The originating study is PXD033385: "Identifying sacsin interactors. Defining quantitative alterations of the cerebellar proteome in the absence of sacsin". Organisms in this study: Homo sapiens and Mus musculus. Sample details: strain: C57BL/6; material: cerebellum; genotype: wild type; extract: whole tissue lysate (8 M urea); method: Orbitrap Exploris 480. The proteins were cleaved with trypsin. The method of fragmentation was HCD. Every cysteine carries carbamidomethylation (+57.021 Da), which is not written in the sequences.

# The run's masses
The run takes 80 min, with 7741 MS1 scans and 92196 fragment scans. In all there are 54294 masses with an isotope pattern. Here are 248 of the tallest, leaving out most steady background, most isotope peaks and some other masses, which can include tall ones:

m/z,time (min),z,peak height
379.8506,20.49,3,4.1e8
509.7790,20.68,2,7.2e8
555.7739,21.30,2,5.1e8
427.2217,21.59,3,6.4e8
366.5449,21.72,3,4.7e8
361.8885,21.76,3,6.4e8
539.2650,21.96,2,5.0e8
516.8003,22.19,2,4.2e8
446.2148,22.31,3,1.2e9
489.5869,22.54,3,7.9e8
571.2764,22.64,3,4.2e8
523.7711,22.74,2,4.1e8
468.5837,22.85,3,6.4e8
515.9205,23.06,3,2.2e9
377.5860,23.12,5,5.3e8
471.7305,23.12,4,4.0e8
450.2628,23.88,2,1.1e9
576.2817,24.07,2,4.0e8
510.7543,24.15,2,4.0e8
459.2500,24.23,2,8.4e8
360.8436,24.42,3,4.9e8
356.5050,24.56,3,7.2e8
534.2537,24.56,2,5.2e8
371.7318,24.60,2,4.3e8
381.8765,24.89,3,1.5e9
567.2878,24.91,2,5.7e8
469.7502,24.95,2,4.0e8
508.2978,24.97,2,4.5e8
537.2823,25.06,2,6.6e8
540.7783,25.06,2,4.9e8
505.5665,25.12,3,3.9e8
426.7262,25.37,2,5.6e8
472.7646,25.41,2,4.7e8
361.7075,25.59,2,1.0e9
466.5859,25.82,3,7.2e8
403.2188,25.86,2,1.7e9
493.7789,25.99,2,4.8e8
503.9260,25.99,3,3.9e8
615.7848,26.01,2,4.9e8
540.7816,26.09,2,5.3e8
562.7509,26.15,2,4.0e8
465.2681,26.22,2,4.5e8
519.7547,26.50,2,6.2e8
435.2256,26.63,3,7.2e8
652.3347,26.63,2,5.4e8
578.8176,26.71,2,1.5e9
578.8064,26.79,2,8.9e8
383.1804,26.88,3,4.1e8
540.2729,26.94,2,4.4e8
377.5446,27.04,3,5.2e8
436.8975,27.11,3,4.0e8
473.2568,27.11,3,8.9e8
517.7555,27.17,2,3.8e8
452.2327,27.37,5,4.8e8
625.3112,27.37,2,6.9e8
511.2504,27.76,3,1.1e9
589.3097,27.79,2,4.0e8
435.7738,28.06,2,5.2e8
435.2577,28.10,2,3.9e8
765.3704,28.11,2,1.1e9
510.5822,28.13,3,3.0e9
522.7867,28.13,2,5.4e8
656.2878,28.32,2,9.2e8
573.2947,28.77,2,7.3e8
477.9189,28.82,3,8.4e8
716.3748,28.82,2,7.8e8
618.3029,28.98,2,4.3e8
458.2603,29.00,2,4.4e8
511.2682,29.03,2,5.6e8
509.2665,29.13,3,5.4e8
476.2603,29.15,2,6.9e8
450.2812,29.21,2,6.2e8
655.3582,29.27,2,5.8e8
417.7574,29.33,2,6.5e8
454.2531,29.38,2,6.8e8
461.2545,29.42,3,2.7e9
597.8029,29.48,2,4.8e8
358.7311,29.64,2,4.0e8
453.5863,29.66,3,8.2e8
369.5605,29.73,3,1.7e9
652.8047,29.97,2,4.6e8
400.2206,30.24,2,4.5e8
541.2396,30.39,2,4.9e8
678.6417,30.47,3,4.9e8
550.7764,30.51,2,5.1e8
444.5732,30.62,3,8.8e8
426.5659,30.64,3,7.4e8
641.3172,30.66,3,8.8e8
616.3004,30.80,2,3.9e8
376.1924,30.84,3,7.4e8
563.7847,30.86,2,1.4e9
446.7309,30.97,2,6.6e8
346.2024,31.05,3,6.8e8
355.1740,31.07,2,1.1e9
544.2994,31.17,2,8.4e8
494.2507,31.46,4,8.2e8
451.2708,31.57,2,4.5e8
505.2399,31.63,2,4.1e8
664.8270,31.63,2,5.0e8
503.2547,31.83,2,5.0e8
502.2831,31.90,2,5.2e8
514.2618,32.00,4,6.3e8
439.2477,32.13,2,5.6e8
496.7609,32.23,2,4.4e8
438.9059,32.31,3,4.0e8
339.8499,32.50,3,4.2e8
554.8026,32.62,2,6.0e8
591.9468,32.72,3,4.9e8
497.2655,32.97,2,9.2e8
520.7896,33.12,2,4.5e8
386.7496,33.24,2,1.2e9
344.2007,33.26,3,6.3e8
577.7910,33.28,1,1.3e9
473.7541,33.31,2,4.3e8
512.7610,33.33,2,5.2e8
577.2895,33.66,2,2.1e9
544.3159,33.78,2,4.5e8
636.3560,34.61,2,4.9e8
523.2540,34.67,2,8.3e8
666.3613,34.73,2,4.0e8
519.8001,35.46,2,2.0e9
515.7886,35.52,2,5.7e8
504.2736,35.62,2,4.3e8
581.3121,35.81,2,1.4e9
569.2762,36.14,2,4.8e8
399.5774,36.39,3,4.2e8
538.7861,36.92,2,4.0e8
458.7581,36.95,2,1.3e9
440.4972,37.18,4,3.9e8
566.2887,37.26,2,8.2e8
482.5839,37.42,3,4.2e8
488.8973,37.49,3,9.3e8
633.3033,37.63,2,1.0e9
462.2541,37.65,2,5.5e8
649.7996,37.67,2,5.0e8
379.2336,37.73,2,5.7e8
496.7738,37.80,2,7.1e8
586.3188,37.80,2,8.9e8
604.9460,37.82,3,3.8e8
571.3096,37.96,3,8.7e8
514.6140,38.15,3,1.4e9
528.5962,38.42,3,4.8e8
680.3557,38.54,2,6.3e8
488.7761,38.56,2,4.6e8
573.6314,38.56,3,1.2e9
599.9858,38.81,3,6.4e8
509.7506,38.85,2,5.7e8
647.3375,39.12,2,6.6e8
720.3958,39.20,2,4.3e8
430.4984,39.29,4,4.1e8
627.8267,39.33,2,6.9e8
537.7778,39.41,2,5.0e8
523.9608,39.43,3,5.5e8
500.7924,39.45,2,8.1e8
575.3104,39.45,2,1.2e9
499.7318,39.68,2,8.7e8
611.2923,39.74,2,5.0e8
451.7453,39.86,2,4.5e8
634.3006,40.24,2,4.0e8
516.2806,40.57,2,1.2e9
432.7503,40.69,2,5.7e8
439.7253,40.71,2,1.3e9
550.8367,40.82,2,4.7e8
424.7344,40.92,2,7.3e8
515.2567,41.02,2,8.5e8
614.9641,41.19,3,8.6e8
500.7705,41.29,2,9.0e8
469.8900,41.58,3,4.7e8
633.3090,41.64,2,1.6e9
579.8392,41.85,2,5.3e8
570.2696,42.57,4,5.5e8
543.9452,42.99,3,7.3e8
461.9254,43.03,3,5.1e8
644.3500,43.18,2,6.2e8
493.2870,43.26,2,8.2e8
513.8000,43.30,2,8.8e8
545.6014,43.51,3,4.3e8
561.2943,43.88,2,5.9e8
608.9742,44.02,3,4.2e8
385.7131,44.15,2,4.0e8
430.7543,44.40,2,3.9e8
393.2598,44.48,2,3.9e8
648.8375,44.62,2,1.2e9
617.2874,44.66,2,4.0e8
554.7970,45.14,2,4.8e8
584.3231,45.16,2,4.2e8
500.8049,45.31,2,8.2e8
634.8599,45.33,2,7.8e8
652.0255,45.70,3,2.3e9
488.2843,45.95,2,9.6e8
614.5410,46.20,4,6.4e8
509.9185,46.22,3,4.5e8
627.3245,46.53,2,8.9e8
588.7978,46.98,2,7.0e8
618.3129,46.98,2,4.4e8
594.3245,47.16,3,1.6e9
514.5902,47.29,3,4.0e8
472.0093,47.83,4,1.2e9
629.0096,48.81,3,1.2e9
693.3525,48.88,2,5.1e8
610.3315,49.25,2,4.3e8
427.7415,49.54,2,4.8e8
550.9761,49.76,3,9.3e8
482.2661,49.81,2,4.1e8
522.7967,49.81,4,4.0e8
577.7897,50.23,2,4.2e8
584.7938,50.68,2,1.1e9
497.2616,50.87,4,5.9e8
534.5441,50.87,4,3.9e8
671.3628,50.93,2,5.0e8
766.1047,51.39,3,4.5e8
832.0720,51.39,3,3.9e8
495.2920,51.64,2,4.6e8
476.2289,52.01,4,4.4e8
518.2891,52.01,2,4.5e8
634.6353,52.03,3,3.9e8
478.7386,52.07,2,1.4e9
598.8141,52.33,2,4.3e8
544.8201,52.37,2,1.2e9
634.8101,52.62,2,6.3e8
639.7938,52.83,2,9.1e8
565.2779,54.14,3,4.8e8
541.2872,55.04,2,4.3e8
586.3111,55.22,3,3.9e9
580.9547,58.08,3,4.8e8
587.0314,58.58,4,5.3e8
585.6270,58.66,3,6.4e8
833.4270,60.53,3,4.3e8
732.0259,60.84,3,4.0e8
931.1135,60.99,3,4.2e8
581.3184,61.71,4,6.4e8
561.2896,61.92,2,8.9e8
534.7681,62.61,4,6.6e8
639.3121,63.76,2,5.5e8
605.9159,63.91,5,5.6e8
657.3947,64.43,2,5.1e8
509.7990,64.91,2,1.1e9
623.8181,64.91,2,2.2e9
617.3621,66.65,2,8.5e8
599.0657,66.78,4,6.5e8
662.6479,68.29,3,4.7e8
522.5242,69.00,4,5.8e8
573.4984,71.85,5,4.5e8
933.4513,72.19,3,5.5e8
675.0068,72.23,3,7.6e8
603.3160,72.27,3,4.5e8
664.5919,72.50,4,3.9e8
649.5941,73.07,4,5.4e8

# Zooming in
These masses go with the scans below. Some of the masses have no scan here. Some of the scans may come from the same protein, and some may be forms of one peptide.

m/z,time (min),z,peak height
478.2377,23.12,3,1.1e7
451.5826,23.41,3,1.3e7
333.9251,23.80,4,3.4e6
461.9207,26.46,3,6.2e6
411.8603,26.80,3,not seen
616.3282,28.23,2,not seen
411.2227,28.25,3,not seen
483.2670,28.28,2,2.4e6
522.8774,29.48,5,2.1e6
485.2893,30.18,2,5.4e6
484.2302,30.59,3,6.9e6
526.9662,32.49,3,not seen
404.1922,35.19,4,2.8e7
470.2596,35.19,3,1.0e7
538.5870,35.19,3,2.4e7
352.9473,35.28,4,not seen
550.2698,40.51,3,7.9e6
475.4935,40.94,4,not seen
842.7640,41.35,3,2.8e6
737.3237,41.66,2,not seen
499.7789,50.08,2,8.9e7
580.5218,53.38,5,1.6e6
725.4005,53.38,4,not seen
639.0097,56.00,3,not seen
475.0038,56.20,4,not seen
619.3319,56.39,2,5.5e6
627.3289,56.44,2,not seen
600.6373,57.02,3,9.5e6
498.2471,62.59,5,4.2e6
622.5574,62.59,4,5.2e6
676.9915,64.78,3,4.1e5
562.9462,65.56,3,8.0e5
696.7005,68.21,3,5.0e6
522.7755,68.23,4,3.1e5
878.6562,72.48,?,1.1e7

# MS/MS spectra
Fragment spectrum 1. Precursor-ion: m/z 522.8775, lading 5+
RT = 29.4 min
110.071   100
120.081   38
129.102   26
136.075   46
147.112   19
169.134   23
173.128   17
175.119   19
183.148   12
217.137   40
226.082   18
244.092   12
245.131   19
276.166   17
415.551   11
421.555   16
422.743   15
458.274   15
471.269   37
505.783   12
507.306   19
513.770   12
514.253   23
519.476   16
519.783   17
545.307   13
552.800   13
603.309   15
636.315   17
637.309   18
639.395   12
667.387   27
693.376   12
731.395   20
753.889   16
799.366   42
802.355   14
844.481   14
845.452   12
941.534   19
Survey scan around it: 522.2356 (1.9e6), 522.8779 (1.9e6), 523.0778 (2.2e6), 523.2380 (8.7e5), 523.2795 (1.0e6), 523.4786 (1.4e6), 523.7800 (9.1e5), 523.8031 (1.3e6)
Plausible peptides:
* NRLPSVHPHHSMLYPLSHGFRK: very likely, 90%
Source protein: UDP-N-acetylglucosamine--peptide N-acetylglucosaminyltransferase 110 kDa subunit (Ogt, Q8CGY8)
Peaks accounted for:
m/z 147.112: y1
m/z 507.306: y4
m/z 731.395: y6
m/z 844.481: y7
m/z 422.743: y7^2+
m/z 941.534: y8
m/z 471.269: y8^2+
m/z 552.800: y9^2+
m/z 667.387: b6
m/z 519.783: b9^2+
m/z 421.555: b11^3+
m/z 753.889: b13^2+
m/z 129.102: y1-18
m/z 639.395: a6
m/z 519.476: prec-17^5+
m/z 217.137: ML-28 internal
m/z 245.131: ML internal
m/z 110.071: immonium H
m/z 120.081: immonium F
m/z 136.075: immonium Y

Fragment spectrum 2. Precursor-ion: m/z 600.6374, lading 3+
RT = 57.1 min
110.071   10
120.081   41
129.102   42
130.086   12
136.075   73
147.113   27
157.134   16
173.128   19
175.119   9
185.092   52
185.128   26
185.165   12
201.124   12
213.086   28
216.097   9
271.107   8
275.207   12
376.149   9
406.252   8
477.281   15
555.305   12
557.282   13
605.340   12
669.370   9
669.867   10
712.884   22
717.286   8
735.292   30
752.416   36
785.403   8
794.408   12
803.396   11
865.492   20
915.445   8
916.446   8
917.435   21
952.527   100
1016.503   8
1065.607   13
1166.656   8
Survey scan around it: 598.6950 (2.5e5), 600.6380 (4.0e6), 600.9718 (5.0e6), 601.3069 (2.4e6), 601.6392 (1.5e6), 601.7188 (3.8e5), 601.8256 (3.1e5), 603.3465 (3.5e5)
Plausible peptides:
* DPYSGNTISLFQAMKK: near certain, 99%
Source protein: Plectin (Plec, Q9QXS1)
Peaks accounted for:
m/z 147.113: y1
m/z 275.207: y2
m/z 406.252: y3
m/z 477.281: y4
m/z 605.340: y5
m/z 752.416: y6
m/z 865.492: y7
m/z 952.527: y8
m/z 1065.607: y9
m/z 1166.656: y10
m/z 669.370: y12^2+
m/z 712.884: y13^2+
m/z 794.408: y14^2+
m/z 213.086: b2
m/z 376.149: b3
m/z 735.292: b7
m/z 129.102: y1-18
m/z 130.086: y1-17
m/z 785.403: y14-18^2+
m/z 717.286: b7-18
m/z 185.092: a2
m/z 173.128: IS-28 internal
m/z 201.124: IS internal
m/z 216.097: NT internal
m/z 120.081: immonium F
m/z 136.075: immonium Y
m/z 669.867: y12^2+ 13C

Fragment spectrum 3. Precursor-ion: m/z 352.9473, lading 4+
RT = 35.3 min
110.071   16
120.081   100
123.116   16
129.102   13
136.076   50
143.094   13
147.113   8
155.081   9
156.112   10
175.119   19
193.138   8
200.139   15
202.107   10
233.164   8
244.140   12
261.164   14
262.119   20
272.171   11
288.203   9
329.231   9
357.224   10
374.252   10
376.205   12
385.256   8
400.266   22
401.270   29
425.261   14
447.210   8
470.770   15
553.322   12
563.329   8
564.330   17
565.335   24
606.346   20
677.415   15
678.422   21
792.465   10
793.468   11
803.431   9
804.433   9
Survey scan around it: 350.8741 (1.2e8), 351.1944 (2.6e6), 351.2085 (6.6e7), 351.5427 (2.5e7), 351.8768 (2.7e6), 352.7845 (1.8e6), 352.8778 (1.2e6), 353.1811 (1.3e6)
Plausible peptides:
* RSIQEELQHLR: near certain, 99%
Source protein: Plectin (Plec, Q9QXS1)
Peaks accounted for:
m/z 175.119: y1
m/z 288.203: y2
m/z 425.261: y3
m/z 553.322: y4
m/z 244.140: b2
m/z 357.224: b3
m/z 329.231: a3
m/z 110.071: immonium H

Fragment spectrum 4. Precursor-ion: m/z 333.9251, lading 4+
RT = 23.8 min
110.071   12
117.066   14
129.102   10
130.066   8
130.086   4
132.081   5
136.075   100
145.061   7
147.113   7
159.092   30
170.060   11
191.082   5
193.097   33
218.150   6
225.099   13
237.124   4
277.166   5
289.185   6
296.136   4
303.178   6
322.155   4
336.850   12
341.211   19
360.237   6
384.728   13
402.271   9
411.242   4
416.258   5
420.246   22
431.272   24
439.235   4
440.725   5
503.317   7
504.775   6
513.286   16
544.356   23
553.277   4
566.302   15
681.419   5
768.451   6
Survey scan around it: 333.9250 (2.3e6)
Plausible peptides:
* SGYWASHLAGRK: near certain, 99%
Source protein: UDP-glucose:glycoprotein glucosyltransferase 1 (Uggt1, Q6P5E4)
Peaks accounted for:
m/z 147.113: y1
m/z 360.237: y3
m/z 431.272: y4
m/z 544.356: y5
m/z 681.419: y6
m/z 341.211: y6^2+
m/z 768.451: y7
m/z 384.728: y7^2+
m/z 420.246: y8^2+
m/z 513.286: y9^2+
m/z 145.061: b2
m/z 129.102: y1-18
m/z 130.086: y1-17
m/z 411.242: y8-18^2+
m/z 504.775: y9-17^2+
m/z 117.066: a2
m/z 225.099: SH internal
m/z 296.136: ASH internal
m/z 110.071: immonium H
m/z 136.075: immonium Y
m/z 159.092: immonium W

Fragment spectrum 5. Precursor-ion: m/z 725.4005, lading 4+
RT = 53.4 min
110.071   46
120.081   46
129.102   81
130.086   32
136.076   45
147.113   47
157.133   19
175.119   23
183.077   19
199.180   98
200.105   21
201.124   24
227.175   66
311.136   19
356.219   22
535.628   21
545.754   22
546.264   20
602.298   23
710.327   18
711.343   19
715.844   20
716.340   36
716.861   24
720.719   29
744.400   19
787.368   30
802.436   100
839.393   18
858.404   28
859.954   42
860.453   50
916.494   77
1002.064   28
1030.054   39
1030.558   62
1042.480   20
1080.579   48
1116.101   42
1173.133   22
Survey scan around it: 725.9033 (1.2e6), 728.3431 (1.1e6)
Plausible peptides:
* LLEAQIATGGIIDPVHSHRVPVDVAYK: very likely, 90%
Source protein: Plectin (Plec, Q9QXS1)
Peaks accounted for:
m/z 147.113: y1
m/z 802.436: y14^2+
m/z 859.954: y15^2+
m/z 916.494: y16^2+
m/z 1030.054: y19^2+
m/z 1080.579: y20^2+
m/z 720.719: y20^3+
m/z 1116.101: y21^2+
m/z 744.400: y21^3+
m/z 227.175: b2
m/z 356.219: b3
m/z 129.102: y1-18
m/z 130.086: y1-17
m/z 199.180: a2
m/z 110.071: immonium H
m/z 136.076: immonium Y
m/z 860.453: y15^2+ 13C
m/z 1030.558: y19^2+ 13C

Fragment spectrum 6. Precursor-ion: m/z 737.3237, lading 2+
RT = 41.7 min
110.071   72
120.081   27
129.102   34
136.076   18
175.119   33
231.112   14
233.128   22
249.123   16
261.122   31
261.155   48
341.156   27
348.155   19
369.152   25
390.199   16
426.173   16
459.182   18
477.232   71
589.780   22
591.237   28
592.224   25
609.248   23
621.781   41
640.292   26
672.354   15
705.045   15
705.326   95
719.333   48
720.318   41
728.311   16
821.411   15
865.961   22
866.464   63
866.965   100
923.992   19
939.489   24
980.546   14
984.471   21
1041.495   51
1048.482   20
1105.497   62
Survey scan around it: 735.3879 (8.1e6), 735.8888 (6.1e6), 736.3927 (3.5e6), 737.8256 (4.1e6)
Plausible peptides:
* SGSHGYDM[Oxidation]STFIR: very likely, 90%
Source protein: Clathrin coat assembly protein AP180 (Snap91, Q61548)
Peaks accounted for:
m/z 175.119: y1
m/z 1048.482: y8
m/z 1105.497: y9
m/z 621.781: y10^2+
m/z 369.152: b4
m/z 426.173: b5
m/z 821.411: y7-64
m/z 1041.495: y9-64
m/z 589.780: y10-64^2+
m/z 341.156: a4
m/z 705.326: prec-64^2+
m/z 110.071: immonium H
m/z 120.081: immonium F
m/z 136.076: immonium Y

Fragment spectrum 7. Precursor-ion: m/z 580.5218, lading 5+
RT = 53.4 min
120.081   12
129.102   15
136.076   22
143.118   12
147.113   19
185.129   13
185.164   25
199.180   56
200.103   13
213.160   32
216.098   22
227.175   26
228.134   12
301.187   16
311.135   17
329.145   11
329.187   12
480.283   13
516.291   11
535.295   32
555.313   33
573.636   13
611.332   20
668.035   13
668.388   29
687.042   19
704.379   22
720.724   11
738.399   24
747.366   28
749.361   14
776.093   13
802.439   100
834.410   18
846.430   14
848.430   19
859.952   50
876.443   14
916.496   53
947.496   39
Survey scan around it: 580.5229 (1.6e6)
Same neutral mass as scan 5, at another charge and at about the same time. The peaks in common include that scan's b2, y1, y14^2+, y15^2+, y16^2+ and y20^3+.
Plausible peptides:
* LLEAQIATGGIIDPVHSHRVPVDVAYK: very likely, 90%
Source protein: Plectin (Plec, Q9QXS1)
Peaks accounted for:
m/z 147.113: y1
m/z 480.283: y4
m/z 704.379: y12^2+
m/z 802.439: y14^2+
m/z 535.295: y14^3+
m/z 859.952: y15^2+
m/z 573.636: y15^3+
m/z 916.496: y16^2+
m/z 611.332: y16^3+
m/z 668.035: y18^3+
m/z 687.042: y19^3+
m/z 720.724: y20^3+
m/z 227.175: b2
m/z 555.313: b5
m/z 129.102: y1-18
m/z 199.180: a2
m/z 185.129: IA internal
m/z 200.103: AQ internal
m/z 216.098: TGG internal
m/z 228.134: GGI internal
m/z 311.135: EAQ-18 internal
m/z 329.145: EAQ internal
m/z 136.076: immonium Y

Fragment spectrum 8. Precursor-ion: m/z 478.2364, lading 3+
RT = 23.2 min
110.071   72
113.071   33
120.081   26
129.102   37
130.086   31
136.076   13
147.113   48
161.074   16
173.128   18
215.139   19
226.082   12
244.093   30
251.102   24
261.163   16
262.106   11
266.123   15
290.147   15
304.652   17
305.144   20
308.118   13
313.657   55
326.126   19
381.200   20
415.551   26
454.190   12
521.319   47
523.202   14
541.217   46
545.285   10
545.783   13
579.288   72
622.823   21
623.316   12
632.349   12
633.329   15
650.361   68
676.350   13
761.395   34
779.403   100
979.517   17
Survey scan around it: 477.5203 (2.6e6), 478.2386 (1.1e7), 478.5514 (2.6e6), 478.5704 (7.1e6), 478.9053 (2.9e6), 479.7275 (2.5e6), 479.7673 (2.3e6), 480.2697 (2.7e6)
Plausible peptides:
* GMHQSIEEFRAK: near certain, 99%
Source protein: Plectin (Plec, Q9QXS1)
Peaks accounted for:
m/z 147.113: y1
m/z 521.319: y4
m/z 261.163: y4^2+
m/z 650.361: y5
m/z 779.403: y6
m/z 979.517: y8
m/z 622.823: y10^2+
m/z 415.551: y10^3+
m/z 326.126: b3
m/z 454.190: b4
m/z 541.217: b5
m/z 129.102: y1-18
m/z 130.086: y1-17
m/z 632.349: y5-18
m/z 633.329: y5-17
m/z 761.395: y6-18
m/z 381.200: y6-18^2+
m/z 545.285: y9-18^2+
m/z 545.783: y9-17^2+
m/z 308.118: b3-18
m/z 262.106: b5-18^2+
m/z 161.074: a2
m/z 266.123: HQ internal
m/z 110.071: immonium H
m/z 120.081: immonium F

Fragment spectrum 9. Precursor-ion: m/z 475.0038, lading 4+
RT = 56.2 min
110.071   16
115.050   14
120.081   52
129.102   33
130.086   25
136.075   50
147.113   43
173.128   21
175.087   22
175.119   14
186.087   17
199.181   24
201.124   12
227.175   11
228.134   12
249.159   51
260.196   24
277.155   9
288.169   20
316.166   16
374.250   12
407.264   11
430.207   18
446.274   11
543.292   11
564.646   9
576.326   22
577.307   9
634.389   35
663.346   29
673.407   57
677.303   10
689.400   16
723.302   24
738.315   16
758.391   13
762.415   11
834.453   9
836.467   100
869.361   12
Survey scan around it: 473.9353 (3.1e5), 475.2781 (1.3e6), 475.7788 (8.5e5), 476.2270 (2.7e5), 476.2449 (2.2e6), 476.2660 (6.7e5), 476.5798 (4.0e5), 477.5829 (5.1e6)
Plausible peptides:
* RDDPS[Dehydrated]GQMLLLLSDARK: long shot, 15%
* RD[Dehydrated]DPSGQMLLLLSDARK: long shot, 10%
* RDD[Dehydrated]PSGQMLLLLSDARK: long shot, 10%
Source protein: Plectin (Plec, Q9QXS1), if the peptide is right
Peaks accounted for, taking the likeliest candidate:
m/z 147.113: y1
m/z 374.250: y3
m/z 738.315: b7
m/z 869.361: b8
m/z 129.102: y1-18
m/z 130.086: y1-17

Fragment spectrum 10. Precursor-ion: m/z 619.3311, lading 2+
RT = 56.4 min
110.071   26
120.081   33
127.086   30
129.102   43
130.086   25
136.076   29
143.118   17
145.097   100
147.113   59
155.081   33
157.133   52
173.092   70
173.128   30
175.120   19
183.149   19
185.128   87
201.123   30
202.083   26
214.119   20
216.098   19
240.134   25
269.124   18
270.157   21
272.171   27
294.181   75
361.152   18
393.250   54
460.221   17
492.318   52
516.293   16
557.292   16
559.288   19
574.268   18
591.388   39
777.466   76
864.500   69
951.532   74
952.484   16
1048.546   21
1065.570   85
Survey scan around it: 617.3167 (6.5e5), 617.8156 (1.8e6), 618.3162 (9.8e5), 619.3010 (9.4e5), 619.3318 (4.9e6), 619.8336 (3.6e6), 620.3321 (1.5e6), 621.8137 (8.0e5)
Plausible peptides:
* ATNSSWVVVFK: near certain, 99%
Source protein: Clathrin coat assembly protein AP180 (Snap91, Q61548)
Peaks accounted for:
m/z 147.113: y1
m/z 294.181: y2
m/z 393.250: y3
m/z 492.318: y4
m/z 591.388: y5
m/z 777.466: y6
m/z 864.500: y7
m/z 951.532: y8
m/z 1065.570: y9
m/z 173.092: b2
m/z 129.102: y1-18
m/z 130.086: y1-17
m/z 1048.546: y9-17
m/z 155.081: b2-18
m/z 269.124: b3-18
m/z 145.097: a2
m/z 202.083: NS internal
m/z 216.098: TN internal
m/z 361.152: SSW internal
m/z 460.221: SSWV internal
m/z 120.081: immonium F

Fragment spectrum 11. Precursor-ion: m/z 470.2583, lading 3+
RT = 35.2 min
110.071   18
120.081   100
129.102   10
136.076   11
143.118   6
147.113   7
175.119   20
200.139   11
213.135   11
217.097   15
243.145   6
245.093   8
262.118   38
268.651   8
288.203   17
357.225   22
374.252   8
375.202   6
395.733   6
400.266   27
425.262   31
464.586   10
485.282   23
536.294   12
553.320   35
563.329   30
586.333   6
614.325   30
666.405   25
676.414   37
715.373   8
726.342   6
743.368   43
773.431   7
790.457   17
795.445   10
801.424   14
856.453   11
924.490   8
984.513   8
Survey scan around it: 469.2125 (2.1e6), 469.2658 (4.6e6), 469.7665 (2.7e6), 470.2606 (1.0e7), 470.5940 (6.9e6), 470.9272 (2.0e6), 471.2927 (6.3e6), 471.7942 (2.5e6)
The same neutral mass as scan 3, in a different charge state and at about the same time. Recurring here: scan 3's b3, y1, y2, y3 and y4.
Plausible peptides:
* RSIQEELQHLR: near certain, 99%
Source protein: Plectin (Plec, Q9QXS1)
Peaks accounted for:
m/z 175.119: y1
m/z 288.203: y2
m/z 425.262: y3
m/z 213.135: y3^2+
m/z 553.320: y4
m/z 666.405: y5
m/z 795.445: y6
m/z 924.490: y7
m/z 357.225: b3
m/z 485.282: b4
m/z 243.145: b4^2+
m/z 614.325: b5
m/z 743.368: b6
m/z 856.453: b7
m/z 984.513: b8
m/z 536.294: y4-17
m/z 268.651: y4-17^2+
m/z 726.342: b6-17
m/z 586.333: a5
m/z 715.373: a6
m/z 464.586: prec-17^3+
m/z 110.071: immonium H

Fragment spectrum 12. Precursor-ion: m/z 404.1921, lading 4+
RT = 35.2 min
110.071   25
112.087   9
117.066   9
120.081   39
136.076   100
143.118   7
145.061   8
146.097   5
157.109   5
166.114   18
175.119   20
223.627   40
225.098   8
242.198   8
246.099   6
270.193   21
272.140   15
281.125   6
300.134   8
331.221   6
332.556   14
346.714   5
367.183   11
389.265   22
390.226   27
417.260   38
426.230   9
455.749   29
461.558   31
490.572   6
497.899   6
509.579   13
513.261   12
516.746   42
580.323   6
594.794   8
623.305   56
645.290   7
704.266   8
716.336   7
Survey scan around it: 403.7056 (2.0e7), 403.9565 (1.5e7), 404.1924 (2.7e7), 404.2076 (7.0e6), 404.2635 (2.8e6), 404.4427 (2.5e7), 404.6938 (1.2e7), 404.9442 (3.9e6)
Plausible peptides:
* SGSHGYDMSTFIRR: near certain, 99%
Source protein: Clathrin coat assembly protein AP180 (Snap91, Q61548)
Peaks accounted for:
m/z 175.119: y1
m/z 331.221: y2
m/z 166.114: y2^2+
m/z 346.714: y5^2+
m/z 390.226: y6^2+
m/z 455.749: y7^2+
m/z 513.261: y8^2+
m/z 594.794: y9^2+
m/z 623.305: y10^2+
m/z 461.558: y11^3+
m/z 490.572: y12^3+
m/z 509.579: y13^3+
m/z 145.061: b2
m/z 704.266: b7
m/z 157.109: y1-18
m/z 117.066: a2
m/z 225.098: SH internal
m/z 242.198: IR-28 internal
m/z 270.193: IR internal
m/z 417.260: FIR internal
m/z 110.071: immonium H
m/z 112.087: immonium R-17
m/z 120.081: immonium F
m/z 136.076: immonium Y

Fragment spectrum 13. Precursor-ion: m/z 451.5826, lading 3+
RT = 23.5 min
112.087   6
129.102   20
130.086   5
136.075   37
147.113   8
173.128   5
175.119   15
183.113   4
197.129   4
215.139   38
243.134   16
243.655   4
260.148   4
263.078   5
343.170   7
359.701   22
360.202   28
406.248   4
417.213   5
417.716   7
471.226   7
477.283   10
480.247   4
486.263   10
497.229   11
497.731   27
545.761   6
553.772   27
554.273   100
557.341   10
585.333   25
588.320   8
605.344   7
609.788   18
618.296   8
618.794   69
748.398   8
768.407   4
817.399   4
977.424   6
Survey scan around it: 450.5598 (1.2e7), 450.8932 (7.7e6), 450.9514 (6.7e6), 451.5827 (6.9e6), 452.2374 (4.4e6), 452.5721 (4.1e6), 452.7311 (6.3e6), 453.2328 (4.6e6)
Plausible peptides:
* ERLSVYQAMKK: near certain, 98%
Source protein: Plectin (Plec, Q9QXS1)
Peaks accounted for:
m/z 147.113: y1
m/z 406.248: y3
m/z 477.283: y4
m/z 605.344: y5
m/z 768.407: y6
m/z 486.263: b4
m/z 585.333: b5
m/z 748.398: b6
m/z 129.102: y1-18
m/z 130.086: y1-17
m/z 588.320: y5-17
m/z 557.341: a5
m/z 112.087: immonium R-17
m/z 136.075: immonium Y

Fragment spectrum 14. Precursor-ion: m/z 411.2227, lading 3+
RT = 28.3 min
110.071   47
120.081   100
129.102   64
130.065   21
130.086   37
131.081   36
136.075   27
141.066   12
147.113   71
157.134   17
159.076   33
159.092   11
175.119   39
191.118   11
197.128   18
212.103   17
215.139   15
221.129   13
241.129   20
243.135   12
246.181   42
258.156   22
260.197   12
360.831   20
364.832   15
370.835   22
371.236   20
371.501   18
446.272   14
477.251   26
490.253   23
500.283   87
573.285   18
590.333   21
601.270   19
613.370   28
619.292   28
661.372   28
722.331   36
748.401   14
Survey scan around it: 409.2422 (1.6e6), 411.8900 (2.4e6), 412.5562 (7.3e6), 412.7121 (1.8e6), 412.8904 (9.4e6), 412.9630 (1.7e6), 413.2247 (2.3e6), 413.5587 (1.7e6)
Plausible peptides:
* TRLELEEDVK: near certain, 99%
Source protein: Integral membrane protein 2C (Itm2c, Q91VK4)
Peaks accounted for:
m/z 147.113: y1
m/z 246.181: y2
m/z 490.253: y4
m/z 619.292: y5
m/z 258.156: b2
m/z 371.236: b3
m/z 500.283: b4
m/z 613.370: b5
m/z 129.102: y1-18
m/z 130.086: y1-17
m/z 241.129: b2-17

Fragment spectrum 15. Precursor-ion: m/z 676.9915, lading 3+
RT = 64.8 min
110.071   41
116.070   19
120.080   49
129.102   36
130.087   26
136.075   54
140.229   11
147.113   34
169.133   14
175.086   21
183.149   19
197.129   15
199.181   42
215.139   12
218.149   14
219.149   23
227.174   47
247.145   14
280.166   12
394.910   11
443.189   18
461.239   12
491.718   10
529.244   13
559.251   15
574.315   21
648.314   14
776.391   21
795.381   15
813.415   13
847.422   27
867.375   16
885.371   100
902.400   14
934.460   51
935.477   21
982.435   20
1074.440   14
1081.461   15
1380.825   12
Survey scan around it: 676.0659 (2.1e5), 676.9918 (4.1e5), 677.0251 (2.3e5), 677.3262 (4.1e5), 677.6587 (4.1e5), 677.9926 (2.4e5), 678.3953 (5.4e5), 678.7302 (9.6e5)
Plausible peptides:
* YYRESADPLSAW[Oxidation]LQDAK: very likely, 90%
Source protein: Plectin (Plec, Q9QXS1)
Peaks accounted for:
m/z 147.113: y1
m/z 218.149: y2
m/z 461.239: y4
m/z 574.315: y5
m/z 776.391: y6
m/z 847.422: y7
m/z 934.460: y8
m/z 885.371: b7
m/z 443.189: b7^2+
m/z 982.435: b8
m/z 491.718: b8^2+
m/z 129.102: y1-18
m/z 130.087: y1-17
m/z 559.251: W[Oxidation]LQD internal
m/z 136.075: immonium Y

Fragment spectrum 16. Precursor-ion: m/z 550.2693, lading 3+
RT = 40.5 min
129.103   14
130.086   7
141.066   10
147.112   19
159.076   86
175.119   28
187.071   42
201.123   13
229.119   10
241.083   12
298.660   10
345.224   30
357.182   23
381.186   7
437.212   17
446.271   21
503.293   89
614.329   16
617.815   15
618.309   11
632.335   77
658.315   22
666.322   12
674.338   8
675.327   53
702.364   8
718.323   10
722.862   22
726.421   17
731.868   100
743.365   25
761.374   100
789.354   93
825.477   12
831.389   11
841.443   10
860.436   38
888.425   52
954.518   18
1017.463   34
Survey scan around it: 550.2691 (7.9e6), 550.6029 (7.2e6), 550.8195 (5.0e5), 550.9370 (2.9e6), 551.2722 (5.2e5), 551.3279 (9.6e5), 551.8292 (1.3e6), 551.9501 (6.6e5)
Plausible peptides:
* DALDRSMVEEGTGLR: near certain, 99%
Source protein: Plectin (Plec, Q9QXS1)
Peaks accounted for:
m/z 175.119: y1
m/z 345.224: y3
m/z 446.271: y4
m/z 503.293: y5
m/z 632.335: y6
m/z 761.374: y7
m/z 617.815: y11^2+
m/z 675.327: y12^2+
m/z 731.868: y13^2+
m/z 187.071: b2
m/z 658.315: b6
m/z 789.354: b7
m/z 888.425: b8
m/z 1017.463: b9
m/z 614.329: y6-18
m/z 743.365: y7-18
m/z 666.322: y12-18^2+
m/z 722.862: y13-18^2+
m/z 159.076: a2
m/z 201.123: LD-28 internal
m/z 229.119: LD internal

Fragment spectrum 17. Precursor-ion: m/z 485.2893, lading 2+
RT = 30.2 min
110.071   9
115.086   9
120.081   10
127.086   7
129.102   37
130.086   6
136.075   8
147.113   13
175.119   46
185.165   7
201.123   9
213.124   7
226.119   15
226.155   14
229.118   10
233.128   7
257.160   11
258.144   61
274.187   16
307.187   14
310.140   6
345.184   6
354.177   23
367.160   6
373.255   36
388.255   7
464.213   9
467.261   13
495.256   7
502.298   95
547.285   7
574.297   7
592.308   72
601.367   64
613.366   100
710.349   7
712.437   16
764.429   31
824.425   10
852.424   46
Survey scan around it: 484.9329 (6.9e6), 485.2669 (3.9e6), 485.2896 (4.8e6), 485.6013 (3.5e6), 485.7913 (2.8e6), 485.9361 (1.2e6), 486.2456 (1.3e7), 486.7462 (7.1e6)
Plausible peptides:
* SGLVPQQIK: likely, 75%
Source protein: Vigilin (Hdlbp, Q8VDJ3), if the peptide is right
Peaks accounted for:
m/z 147.113: y1
m/z 388.255: y3
m/z 613.366: y5
m/z 307.187: y5^2+
m/z 712.437: y6
m/z 258.144: b3
m/z 129.102: y1-18
m/z 130.086: y1-17
m/z 354.177: PQQ internal
m/z 467.261: PQQI internal
Another precursor seems to contribute: KPPPDGPYVEVVR (3+, m/z 484.93): y1 175.119, b2 226.155, y2 274.187, y3 373.255, y4 502.298, b6 592.308, y5 601.367, y6 764.429, b8 852.424

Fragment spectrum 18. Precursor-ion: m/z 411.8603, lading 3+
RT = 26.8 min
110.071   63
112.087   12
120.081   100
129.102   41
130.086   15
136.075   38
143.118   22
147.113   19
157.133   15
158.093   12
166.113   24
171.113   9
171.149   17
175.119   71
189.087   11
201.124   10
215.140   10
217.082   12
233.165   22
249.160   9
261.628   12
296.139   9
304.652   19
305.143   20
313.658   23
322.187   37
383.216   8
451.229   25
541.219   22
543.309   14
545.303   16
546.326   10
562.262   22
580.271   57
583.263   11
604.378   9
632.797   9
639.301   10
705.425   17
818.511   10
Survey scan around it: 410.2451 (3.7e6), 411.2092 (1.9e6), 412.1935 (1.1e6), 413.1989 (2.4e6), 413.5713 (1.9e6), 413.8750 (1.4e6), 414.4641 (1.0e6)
Against scan 8, the neutral mass is about 199.13 Da lighter. The peaks in common include that scan's b5. Shifted by that mass: scan 8's y4 to 322.187 (y2 here), y5 to 451.229 (y3 here), y6 to 580.271 (y4 here).
Plausible peptides:
* GMHQSIEEFR: near certain, 99%
Source protein: Plectin (Plec, Q9QXS1)
Peaks accounted for:
m/z 175.119: y1
m/z 322.187: y2
m/z 451.229: y3
m/z 580.271: y4
m/z 541.219: b5
m/z 158.093: y1-17
m/z 562.262: y4-18
m/z 201.124: SI internal
m/z 110.071: immonium H
m/z 112.087: immonium R-17
m/z 120.081: immonium F

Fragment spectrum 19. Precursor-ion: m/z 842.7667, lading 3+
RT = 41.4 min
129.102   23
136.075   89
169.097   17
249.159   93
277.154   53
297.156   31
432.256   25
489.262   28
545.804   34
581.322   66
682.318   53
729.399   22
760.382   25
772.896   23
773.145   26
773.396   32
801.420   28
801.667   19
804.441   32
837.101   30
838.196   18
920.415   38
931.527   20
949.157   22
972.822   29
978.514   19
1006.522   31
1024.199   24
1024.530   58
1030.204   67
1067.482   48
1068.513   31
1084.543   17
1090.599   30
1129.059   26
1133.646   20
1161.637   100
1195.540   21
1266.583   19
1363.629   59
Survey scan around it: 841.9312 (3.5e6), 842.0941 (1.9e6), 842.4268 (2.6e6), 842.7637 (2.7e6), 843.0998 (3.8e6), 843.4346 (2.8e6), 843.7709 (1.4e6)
Plausible peptides:
* LRAETEQGEQQRQLLEEELAR: toss-up, 60%
Source protein: Plectin (Plec, Q9QXS1), if the peptide is right
Peaks accounted for:
m/z 1129.059: y19^2+
m/z 1084.543: b18^2+
m/z 277.154: b5-18^2+
m/z 837.101: prec-17^3+

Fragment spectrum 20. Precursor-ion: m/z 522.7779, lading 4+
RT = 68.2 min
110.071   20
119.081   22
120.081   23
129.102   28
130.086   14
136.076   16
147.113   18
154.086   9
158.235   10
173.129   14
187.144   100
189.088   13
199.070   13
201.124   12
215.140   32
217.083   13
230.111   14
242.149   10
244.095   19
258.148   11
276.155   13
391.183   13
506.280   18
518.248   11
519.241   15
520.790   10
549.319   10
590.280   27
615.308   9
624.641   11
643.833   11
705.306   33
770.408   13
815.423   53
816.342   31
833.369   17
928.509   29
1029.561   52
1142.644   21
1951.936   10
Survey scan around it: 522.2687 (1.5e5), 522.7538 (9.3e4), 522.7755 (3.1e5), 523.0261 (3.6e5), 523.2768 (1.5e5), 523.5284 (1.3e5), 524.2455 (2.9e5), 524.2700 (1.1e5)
Plausible peptides:
* TITVTRLEDLLQDAQDEK: near certain, 99%
Source protein: Plectin (Plec, Q9QXS1)
Peaks accounted for:
m/z 147.113: y1
m/z 276.155: y2
m/z 391.183: y3
m/z 519.241: y4
m/z 590.280: y5
m/z 705.306: y6
m/z 833.369: y7
m/z 215.140: b2
m/z 1029.561: b9
m/z 1142.644: b10
m/z 129.102: y1-18
m/z 130.086: y1-17
m/z 258.148: y2-18
m/z 816.342: y7-17
m/z 506.280: b9-18^2+
m/z 187.144: a2
m/z 173.129: TV-28 internal
m/z 201.124: TV internal
m/z 242.149: LQ internal
m/z 244.095: QD internal

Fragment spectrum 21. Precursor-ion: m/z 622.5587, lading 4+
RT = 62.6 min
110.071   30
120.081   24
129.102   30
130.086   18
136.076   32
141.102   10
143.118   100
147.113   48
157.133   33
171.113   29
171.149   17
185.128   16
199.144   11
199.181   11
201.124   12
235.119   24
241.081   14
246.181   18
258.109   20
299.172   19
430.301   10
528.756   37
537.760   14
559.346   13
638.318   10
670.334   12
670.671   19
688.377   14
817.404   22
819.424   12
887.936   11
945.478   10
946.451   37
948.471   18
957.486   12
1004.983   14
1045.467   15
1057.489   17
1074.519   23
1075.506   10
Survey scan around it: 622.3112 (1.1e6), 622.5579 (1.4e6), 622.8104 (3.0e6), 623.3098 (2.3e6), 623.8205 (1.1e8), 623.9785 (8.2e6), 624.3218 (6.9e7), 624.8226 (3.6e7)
Plausible peptides:
* LAYMPHTFFIGDHANMFPHLK: very likely, 90%
Source protein: UDP-N-acetylglucosamine--peptide N-acetylglucosaminyltransferase 110 kDa subunit (Ogt, Q8CGY8)
Peaks accounted for:
m/z 147.113: y1
m/z 957.486: y8
m/z 887.936: y15^2+
m/z 1004.983: y17^2+
m/z 670.334: y17^3+
m/z 185.128: b2
m/z 129.102: y1-18
m/z 130.086: y1-17
m/z 157.133: a2
m/z 110.071: immonium H
m/z 120.081: immonium F
m/z 136.076: immonium Y
m/z 670.671: y17^3+ 13C

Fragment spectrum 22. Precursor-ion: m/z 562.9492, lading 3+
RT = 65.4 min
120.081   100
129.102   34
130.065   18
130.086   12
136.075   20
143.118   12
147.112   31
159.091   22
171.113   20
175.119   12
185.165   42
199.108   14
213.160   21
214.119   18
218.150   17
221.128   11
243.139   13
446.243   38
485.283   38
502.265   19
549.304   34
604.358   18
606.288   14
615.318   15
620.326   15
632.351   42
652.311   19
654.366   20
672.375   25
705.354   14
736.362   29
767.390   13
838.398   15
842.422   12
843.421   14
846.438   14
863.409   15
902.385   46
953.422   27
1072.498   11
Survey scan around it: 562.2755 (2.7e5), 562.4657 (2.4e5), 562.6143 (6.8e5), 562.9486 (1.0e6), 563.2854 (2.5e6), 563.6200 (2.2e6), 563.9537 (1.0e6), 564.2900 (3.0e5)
Plausible peptides:
* TPVGFIGLGN[Ammonia-loss]MGNPMAK: long shot, 35%
* TPVGFIGLGNMGN[Ammonia-loss]PMAK: long shot, 35%
Source protein: 3-hydroxyisobutyrate dehydrogenase, mitochondrial (Hibadh, Q99L13), if the peptide is right
Peaks accounted for, taking the likeliest candidate:
m/z 147.112: y1
m/z 218.150: y2
m/z 446.243: y4
m/z 902.385: y9
m/z 1072.498: y11
m/z 199.108: b2
m/z 502.265: b5
m/z 672.375: b7
m/z 129.102: y1-18
m/z 130.086: y1-17
m/z 736.362: y15-17^2+
m/z 654.366: b7-18
m/z 171.113: a2
m/z 120.081: immonium F

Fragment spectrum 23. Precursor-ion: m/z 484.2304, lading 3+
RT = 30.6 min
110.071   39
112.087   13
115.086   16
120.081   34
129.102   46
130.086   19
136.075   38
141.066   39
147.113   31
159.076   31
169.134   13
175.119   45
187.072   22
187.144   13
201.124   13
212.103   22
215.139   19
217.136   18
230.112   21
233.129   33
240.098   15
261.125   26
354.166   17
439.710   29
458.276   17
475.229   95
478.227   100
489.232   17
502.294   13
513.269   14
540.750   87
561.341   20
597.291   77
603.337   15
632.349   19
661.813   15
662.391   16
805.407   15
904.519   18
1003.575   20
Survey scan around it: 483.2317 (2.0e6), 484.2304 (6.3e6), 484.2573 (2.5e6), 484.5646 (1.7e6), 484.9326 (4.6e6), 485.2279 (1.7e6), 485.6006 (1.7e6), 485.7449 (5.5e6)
Plausible peptides:
* QELMASMEEARR: near certain, 99%
Source protein: Plectin (Plec, Q9QXS1)
Peaks accounted for:
m/z 175.119: y1
m/z 439.710: y7^2+
m/z 475.229: y8^2+
m/z 540.750: y9^2+
m/z 597.291: y10^2+
m/z 661.813: y11^2+
m/z 240.098: b2-18
m/z 354.166: b3-17
m/z 230.112: a2
m/z 478.227: prec-18^3+
m/z 141.066: AS-18 internal
m/z 159.076: AS internal
m/z 112.087: immonium R-17

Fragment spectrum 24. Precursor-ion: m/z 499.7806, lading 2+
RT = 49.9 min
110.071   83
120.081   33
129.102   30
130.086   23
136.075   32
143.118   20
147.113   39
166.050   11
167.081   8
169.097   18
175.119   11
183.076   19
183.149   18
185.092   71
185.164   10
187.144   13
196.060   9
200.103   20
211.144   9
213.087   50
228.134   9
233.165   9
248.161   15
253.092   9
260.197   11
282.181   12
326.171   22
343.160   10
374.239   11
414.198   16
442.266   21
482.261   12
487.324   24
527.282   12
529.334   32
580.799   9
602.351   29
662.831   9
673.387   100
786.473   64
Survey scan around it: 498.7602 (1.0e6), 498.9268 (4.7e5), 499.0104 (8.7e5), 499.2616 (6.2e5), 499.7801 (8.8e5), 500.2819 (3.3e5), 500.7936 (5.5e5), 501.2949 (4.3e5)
Plausible peptides:
* DPLADLNIK: near certain, 99%
Source protein: Clathrin coat assembly protein AP180 (Snap91, Q61548)
Peaks accounted for:
m/z 147.113: y1
m/z 260.197: y2
m/z 374.239: y3
m/z 487.324: y4
m/z 602.351: y5
m/z 673.387: y6
m/z 786.473: y7
m/z 442.266: y8^2+
m/z 213.087: b2
m/z 326.171: b3
m/z 129.102: y1-18
m/z 130.086: y1-17
m/z 185.092: a2
m/z 183.149: PL-28 internal
m/z 211.144: PL internal
m/z 228.134: LN internal
m/z 282.181: PLA internal
m/z 343.160: DLN internal
m/z 414.198: ADLN internal

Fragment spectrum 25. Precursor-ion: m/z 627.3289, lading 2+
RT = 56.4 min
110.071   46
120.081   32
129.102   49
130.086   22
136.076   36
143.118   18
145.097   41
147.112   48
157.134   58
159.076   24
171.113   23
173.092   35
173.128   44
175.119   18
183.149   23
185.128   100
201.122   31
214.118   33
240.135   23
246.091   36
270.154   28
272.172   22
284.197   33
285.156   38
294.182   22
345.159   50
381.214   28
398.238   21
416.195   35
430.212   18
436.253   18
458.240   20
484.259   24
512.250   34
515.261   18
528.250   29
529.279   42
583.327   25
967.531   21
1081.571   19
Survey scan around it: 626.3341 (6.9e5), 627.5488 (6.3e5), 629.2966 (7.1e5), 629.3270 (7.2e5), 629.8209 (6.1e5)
Plausible peptides:
* ATNSSW[Oxidation]VVVFK: long shot, 35%
Source protein: Clathrin coat assembly protein AP180 (Snap91, Q61548), if the peptide is right
Peaks accounted for:
m/z 147.112: y1
m/z 294.182: y2
m/z 967.531: y8
m/z 484.259: y8^2+
m/z 1081.571: y9
m/z 173.092: b2
m/z 129.102: y1-18
m/z 130.086: y1-17
m/z 145.097: a2
m/z 120.081: immonium F

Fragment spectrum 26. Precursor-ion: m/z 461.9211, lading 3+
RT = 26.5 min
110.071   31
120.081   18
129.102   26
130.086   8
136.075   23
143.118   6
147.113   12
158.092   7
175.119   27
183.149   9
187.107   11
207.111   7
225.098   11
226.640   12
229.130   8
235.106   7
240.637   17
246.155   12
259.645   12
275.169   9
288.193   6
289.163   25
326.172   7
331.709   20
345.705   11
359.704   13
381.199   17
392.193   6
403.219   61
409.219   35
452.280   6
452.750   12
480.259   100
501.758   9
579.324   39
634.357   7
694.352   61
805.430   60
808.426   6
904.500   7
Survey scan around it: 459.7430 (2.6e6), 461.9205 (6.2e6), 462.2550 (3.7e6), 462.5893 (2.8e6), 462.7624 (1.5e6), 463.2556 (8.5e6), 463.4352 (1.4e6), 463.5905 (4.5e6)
Plausible peptides:
* SHRVPLDVAYAR: near certain, 99%
Source protein: Plectin (Plec, Q9QXS1)
Peaks accounted for:
m/z 175.119: y1
m/z 246.155: y2
m/z 409.219: y3
m/z 579.324: y5
m/z 694.352: y6
m/z 225.098: b2
m/z 381.199: b3
m/z 240.637: b4^2+
m/z 289.163: b5^2+
m/z 345.705: b6^2+
m/z 805.430: b7
m/z 403.219: b7^2+
m/z 904.500: b8
m/z 452.750: b8^2+
m/z 158.092: y1-17
m/z 229.130: y2-17
m/z 392.193: y3-17
m/z 207.111: AY-28 internal
m/z 235.106: AY internal
m/z 326.172: PLD internal
m/z 110.071: immonium H
m/z 136.075: immonium Y

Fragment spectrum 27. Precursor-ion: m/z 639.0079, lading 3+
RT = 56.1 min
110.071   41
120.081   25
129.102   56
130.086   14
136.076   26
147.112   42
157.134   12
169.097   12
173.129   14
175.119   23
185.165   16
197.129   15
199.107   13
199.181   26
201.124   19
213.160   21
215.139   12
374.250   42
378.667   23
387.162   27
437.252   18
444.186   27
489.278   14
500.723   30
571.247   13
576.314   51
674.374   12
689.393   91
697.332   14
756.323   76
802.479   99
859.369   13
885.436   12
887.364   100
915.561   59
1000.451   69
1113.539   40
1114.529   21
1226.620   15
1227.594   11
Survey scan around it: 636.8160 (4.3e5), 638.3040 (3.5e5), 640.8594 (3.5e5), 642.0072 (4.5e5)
Plausible peptides:
* RDDPSGQMLLLLSDARK: near certain, 99%
Source protein: Plectin (Plec, Q9QXS1)
Peaks accounted for:
m/z 147.112: y1
m/z 374.250: y3
m/z 489.278: y4
m/z 576.314: y5
m/z 689.393: y6
m/z 802.479: y7
m/z 915.561: y8
m/z 387.162: b3
m/z 571.247: b5
m/z 756.323: b7
m/z 378.667: b7^2+
m/z 887.364: b8
m/z 444.186: b8^2+
m/z 1000.451: b9
m/z 1113.539: b10
m/z 1226.620: b11
m/z 129.102: y1-18
m/z 130.086: y1-17
m/z 859.369: a8
m/z 173.129: LS-28 internal
m/z 201.124: LS internal

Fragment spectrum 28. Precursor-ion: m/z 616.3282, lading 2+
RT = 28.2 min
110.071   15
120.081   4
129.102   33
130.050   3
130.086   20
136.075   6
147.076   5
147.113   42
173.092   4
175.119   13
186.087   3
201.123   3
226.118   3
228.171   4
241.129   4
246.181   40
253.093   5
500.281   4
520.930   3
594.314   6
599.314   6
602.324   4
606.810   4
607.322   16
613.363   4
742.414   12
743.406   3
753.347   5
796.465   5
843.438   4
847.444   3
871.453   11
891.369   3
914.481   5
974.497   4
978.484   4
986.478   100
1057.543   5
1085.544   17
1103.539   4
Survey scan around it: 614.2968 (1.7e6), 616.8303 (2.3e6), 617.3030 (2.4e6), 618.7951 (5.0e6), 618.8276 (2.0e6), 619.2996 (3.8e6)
Same neutral mass as scan 14, in a different charge state and at about the same time. Shared peaks include scan 14's b4, b5, y1 and y2.
Plausible peptides:
* TRLELEEDVK: near certain, 99%
Source protein: Integral membrane protein 2C (Itm2c, Q91VK4)
Peaks accounted for:
m/z 147.113: y1
m/z 246.181: y2
m/z 974.497: y8
m/z 500.281: b4
m/z 613.363: b5
m/z 742.414: b6
m/z 871.453: b7
m/z 986.478: b8
m/z 1085.544: b9
m/z 129.102: y1-18
m/z 130.086: y1-17
m/z 228.171: y2-18
m/z 241.129: b2-17
m/z 607.322: prec-18^2+

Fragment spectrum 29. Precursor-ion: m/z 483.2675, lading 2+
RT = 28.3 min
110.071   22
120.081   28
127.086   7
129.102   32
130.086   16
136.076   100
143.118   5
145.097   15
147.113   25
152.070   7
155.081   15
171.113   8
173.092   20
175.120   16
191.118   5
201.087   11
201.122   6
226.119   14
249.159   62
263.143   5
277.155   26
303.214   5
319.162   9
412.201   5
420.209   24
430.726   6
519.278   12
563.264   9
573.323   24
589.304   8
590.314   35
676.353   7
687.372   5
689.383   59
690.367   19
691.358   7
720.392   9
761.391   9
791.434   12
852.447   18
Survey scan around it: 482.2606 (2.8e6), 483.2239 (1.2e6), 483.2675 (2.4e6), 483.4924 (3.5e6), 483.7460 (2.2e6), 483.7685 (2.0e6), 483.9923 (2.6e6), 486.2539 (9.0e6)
Plausible peptides:
* LYVAVTGDK: near certain, 99%
Source protein: Arf-GAP with Rho-GAP domain, ANK repeat and PH domain-containing protein 1 (Arap1, Q4LDD4)
Peaks accounted for:
m/z 147.113: y1
m/z 319.162: y3
m/z 420.209: y4
m/z 519.278: y5
m/z 590.314: y6
m/z 689.383: y7
m/z 852.447: y8
m/z 277.155: b2
m/z 129.102: y1-18
m/z 130.086: y1-17
m/z 249.159: a2
m/z 143.118: VA-28 internal
m/z 171.113: VA internal
m/z 201.122: VT internal
m/z 136.076: immonium Y

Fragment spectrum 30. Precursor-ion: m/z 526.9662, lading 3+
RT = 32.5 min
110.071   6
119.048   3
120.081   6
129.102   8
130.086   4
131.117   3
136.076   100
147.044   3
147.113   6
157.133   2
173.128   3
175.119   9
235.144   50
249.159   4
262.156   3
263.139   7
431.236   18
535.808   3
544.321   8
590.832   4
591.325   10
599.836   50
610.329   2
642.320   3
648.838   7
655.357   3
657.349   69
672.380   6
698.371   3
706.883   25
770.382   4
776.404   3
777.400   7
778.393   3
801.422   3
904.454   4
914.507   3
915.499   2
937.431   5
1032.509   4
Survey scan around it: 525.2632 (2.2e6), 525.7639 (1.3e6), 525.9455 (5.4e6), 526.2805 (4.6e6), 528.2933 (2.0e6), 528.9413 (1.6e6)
Plausible peptides:
* YVDKRLEQLGAQR via the M+3 peak: very likely, 90%
Source protein: NADPH--cytochrome P450 reductase (POR, P16435, Homo sapiens)
Peaks accounted for:
m/z 175.119: y1
m/z 431.236: y4
m/z 544.321: y5
m/z 672.380: y6
m/z 801.422: y7
m/z 914.507: y8
m/z 535.808: y9^2+
m/z 263.139: b2
m/z 655.357: y6-17
m/z 235.144: a2
m/z 136.076: immonium Y

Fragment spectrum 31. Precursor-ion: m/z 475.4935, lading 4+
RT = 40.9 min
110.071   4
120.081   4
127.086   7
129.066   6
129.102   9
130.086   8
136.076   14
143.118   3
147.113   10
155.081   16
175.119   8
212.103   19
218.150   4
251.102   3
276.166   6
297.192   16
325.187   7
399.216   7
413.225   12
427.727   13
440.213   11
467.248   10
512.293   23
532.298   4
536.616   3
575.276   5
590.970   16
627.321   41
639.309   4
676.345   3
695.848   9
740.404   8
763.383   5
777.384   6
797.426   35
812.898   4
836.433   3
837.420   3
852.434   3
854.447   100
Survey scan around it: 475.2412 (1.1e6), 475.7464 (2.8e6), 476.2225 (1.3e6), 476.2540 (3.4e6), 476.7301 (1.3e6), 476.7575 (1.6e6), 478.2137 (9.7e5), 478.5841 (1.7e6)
Plausible peptides:
* GAYRDCLGRLDLQYAK: very likely, 90%
Source protein: Plectin (Plec, Q9QXS1)
Peaks accounted for:
m/z 147.113: y1
m/z 218.150: y2
m/z 532.298: y9^2+
m/z 536.616: y13^3+
m/z 590.970: y14^3+
m/z 129.066: b2
m/z 639.309: b11^2+
m/z 695.848: b12^2+
m/z 129.102: y1-18
m/z 130.086: y1-17
m/z 136.076: immonium Y

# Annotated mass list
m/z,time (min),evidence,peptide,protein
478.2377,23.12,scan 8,GMHQSIEEFRAK,Plec
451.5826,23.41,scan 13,ERLSVYQAMKK,Plec
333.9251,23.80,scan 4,SGYWASHLAGRK,Uggt1
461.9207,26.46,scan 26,SHRVPLDVAYAR,Plec
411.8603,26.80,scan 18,GMHQSIEEFR,Plec
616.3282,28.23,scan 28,TRLELEEDVK,Itm2c
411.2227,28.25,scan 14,TRLELEEDVK,Itm2c
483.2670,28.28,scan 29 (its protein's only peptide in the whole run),LYVAVTGDK,Arap1 (rests on one peptide)
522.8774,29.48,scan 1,NRLPSVHPHHSMLYPLSHGFRK,Ogt
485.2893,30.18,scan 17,SGLVPQQIK (uncertain),"Hdlbp, if the peptide is right"
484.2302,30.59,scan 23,QELMASMEEARR,Plec
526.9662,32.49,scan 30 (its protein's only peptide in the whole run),YVDKRLEQLGAQR via the M+3 peak,POR (rests on one peptide)
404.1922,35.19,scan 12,SGSHGYDMSTFIRR,Snap91
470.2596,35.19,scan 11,RSIQEELQHLR,Plec
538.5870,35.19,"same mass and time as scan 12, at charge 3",SGSHGYDMSTFIRR,Snap91
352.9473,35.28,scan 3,RSIQEELQHLR,Plec
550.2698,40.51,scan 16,DALDRSMVEEGTGLR,Plec
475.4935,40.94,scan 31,GAYRDCLGRLDLQYAK,Plec
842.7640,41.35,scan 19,LRAETEQGEQQRQLLEEELAR (uncertain),"Plec, if the peptide is right"
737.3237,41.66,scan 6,SGSHGYDM[Oxidation]STFIR,Snap91
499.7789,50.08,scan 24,DPLADLNIK,Snap91
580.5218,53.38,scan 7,LLEAQIATGGIIDPVHSHRVPVDVAYK,Plec
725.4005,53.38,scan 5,LLEAQIATGGIIDPVHSHRVPVDVAYK,Plec
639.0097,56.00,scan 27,RDDPSGQMLLLLSDARK,Plec
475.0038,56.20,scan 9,RDDPS[Dehydrated]GQMLLLLSDARK (only a guess),"Plec, if the peptide is right"
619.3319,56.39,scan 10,ATNSSWVVVFK,Snap91
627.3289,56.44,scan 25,ATNSSW[Oxidation]VVVFK (only a guess),"Snap91, if the peptide is right"
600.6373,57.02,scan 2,DPYSGNTISLFQAMKK,Plec
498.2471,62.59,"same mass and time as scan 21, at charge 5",LAYMPHTFFIGDHANMFPHLK,Ogt
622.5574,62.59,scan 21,LAYMPHTFFIGDHANMFPHLK,Ogt
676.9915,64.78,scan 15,YYRESADPLSAW[Oxidation]LQDAK,Plec
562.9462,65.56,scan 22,TPVGFIGLGN[Ammonia-loss]MGNPMAK (only a guess),"Hibadh, if the peptide is right"
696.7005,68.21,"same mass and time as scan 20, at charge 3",TITVTRLEDLLQDAQDEK,Plec
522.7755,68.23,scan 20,TITVTRLEDLLQDAQDEK,Plec
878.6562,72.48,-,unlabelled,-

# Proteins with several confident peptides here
- Scans 1 and 21: 2 peptides of UDP-N-acetylglucosamine--peptide N-acetylglucosaminyltransferase 110 kDa subunit (Ogt, Q8CGY8). These scans cover residues 500-521 and 696-716 of its 1046 residues.
- Scans 2, 3, 5, 7, 8, 11, 13, 15, 16, 18, 20, 23, 26, 27 and 31: 13 peptides of Plectin (Plec, Q9QXS1). These scans cover residues 705-716, 733-748, 899-916, 1356-1372, 1561-1571, 2691-2702, 2949-2975, 3293-3304, 3582-3597, 4010-4026, 4089-4099 and 4592-4606 of its 4691 residues. Scans 9 and 19 may belong here too.
- Scans 6, 10, 12 and 24: 4 peptides of Clathrin coat assembly protein AP180 (Snap91, Q61548). These scans cover residues 67-77, 113-126 and 890-898 of its 901 residues. Scan 25 may belong here too.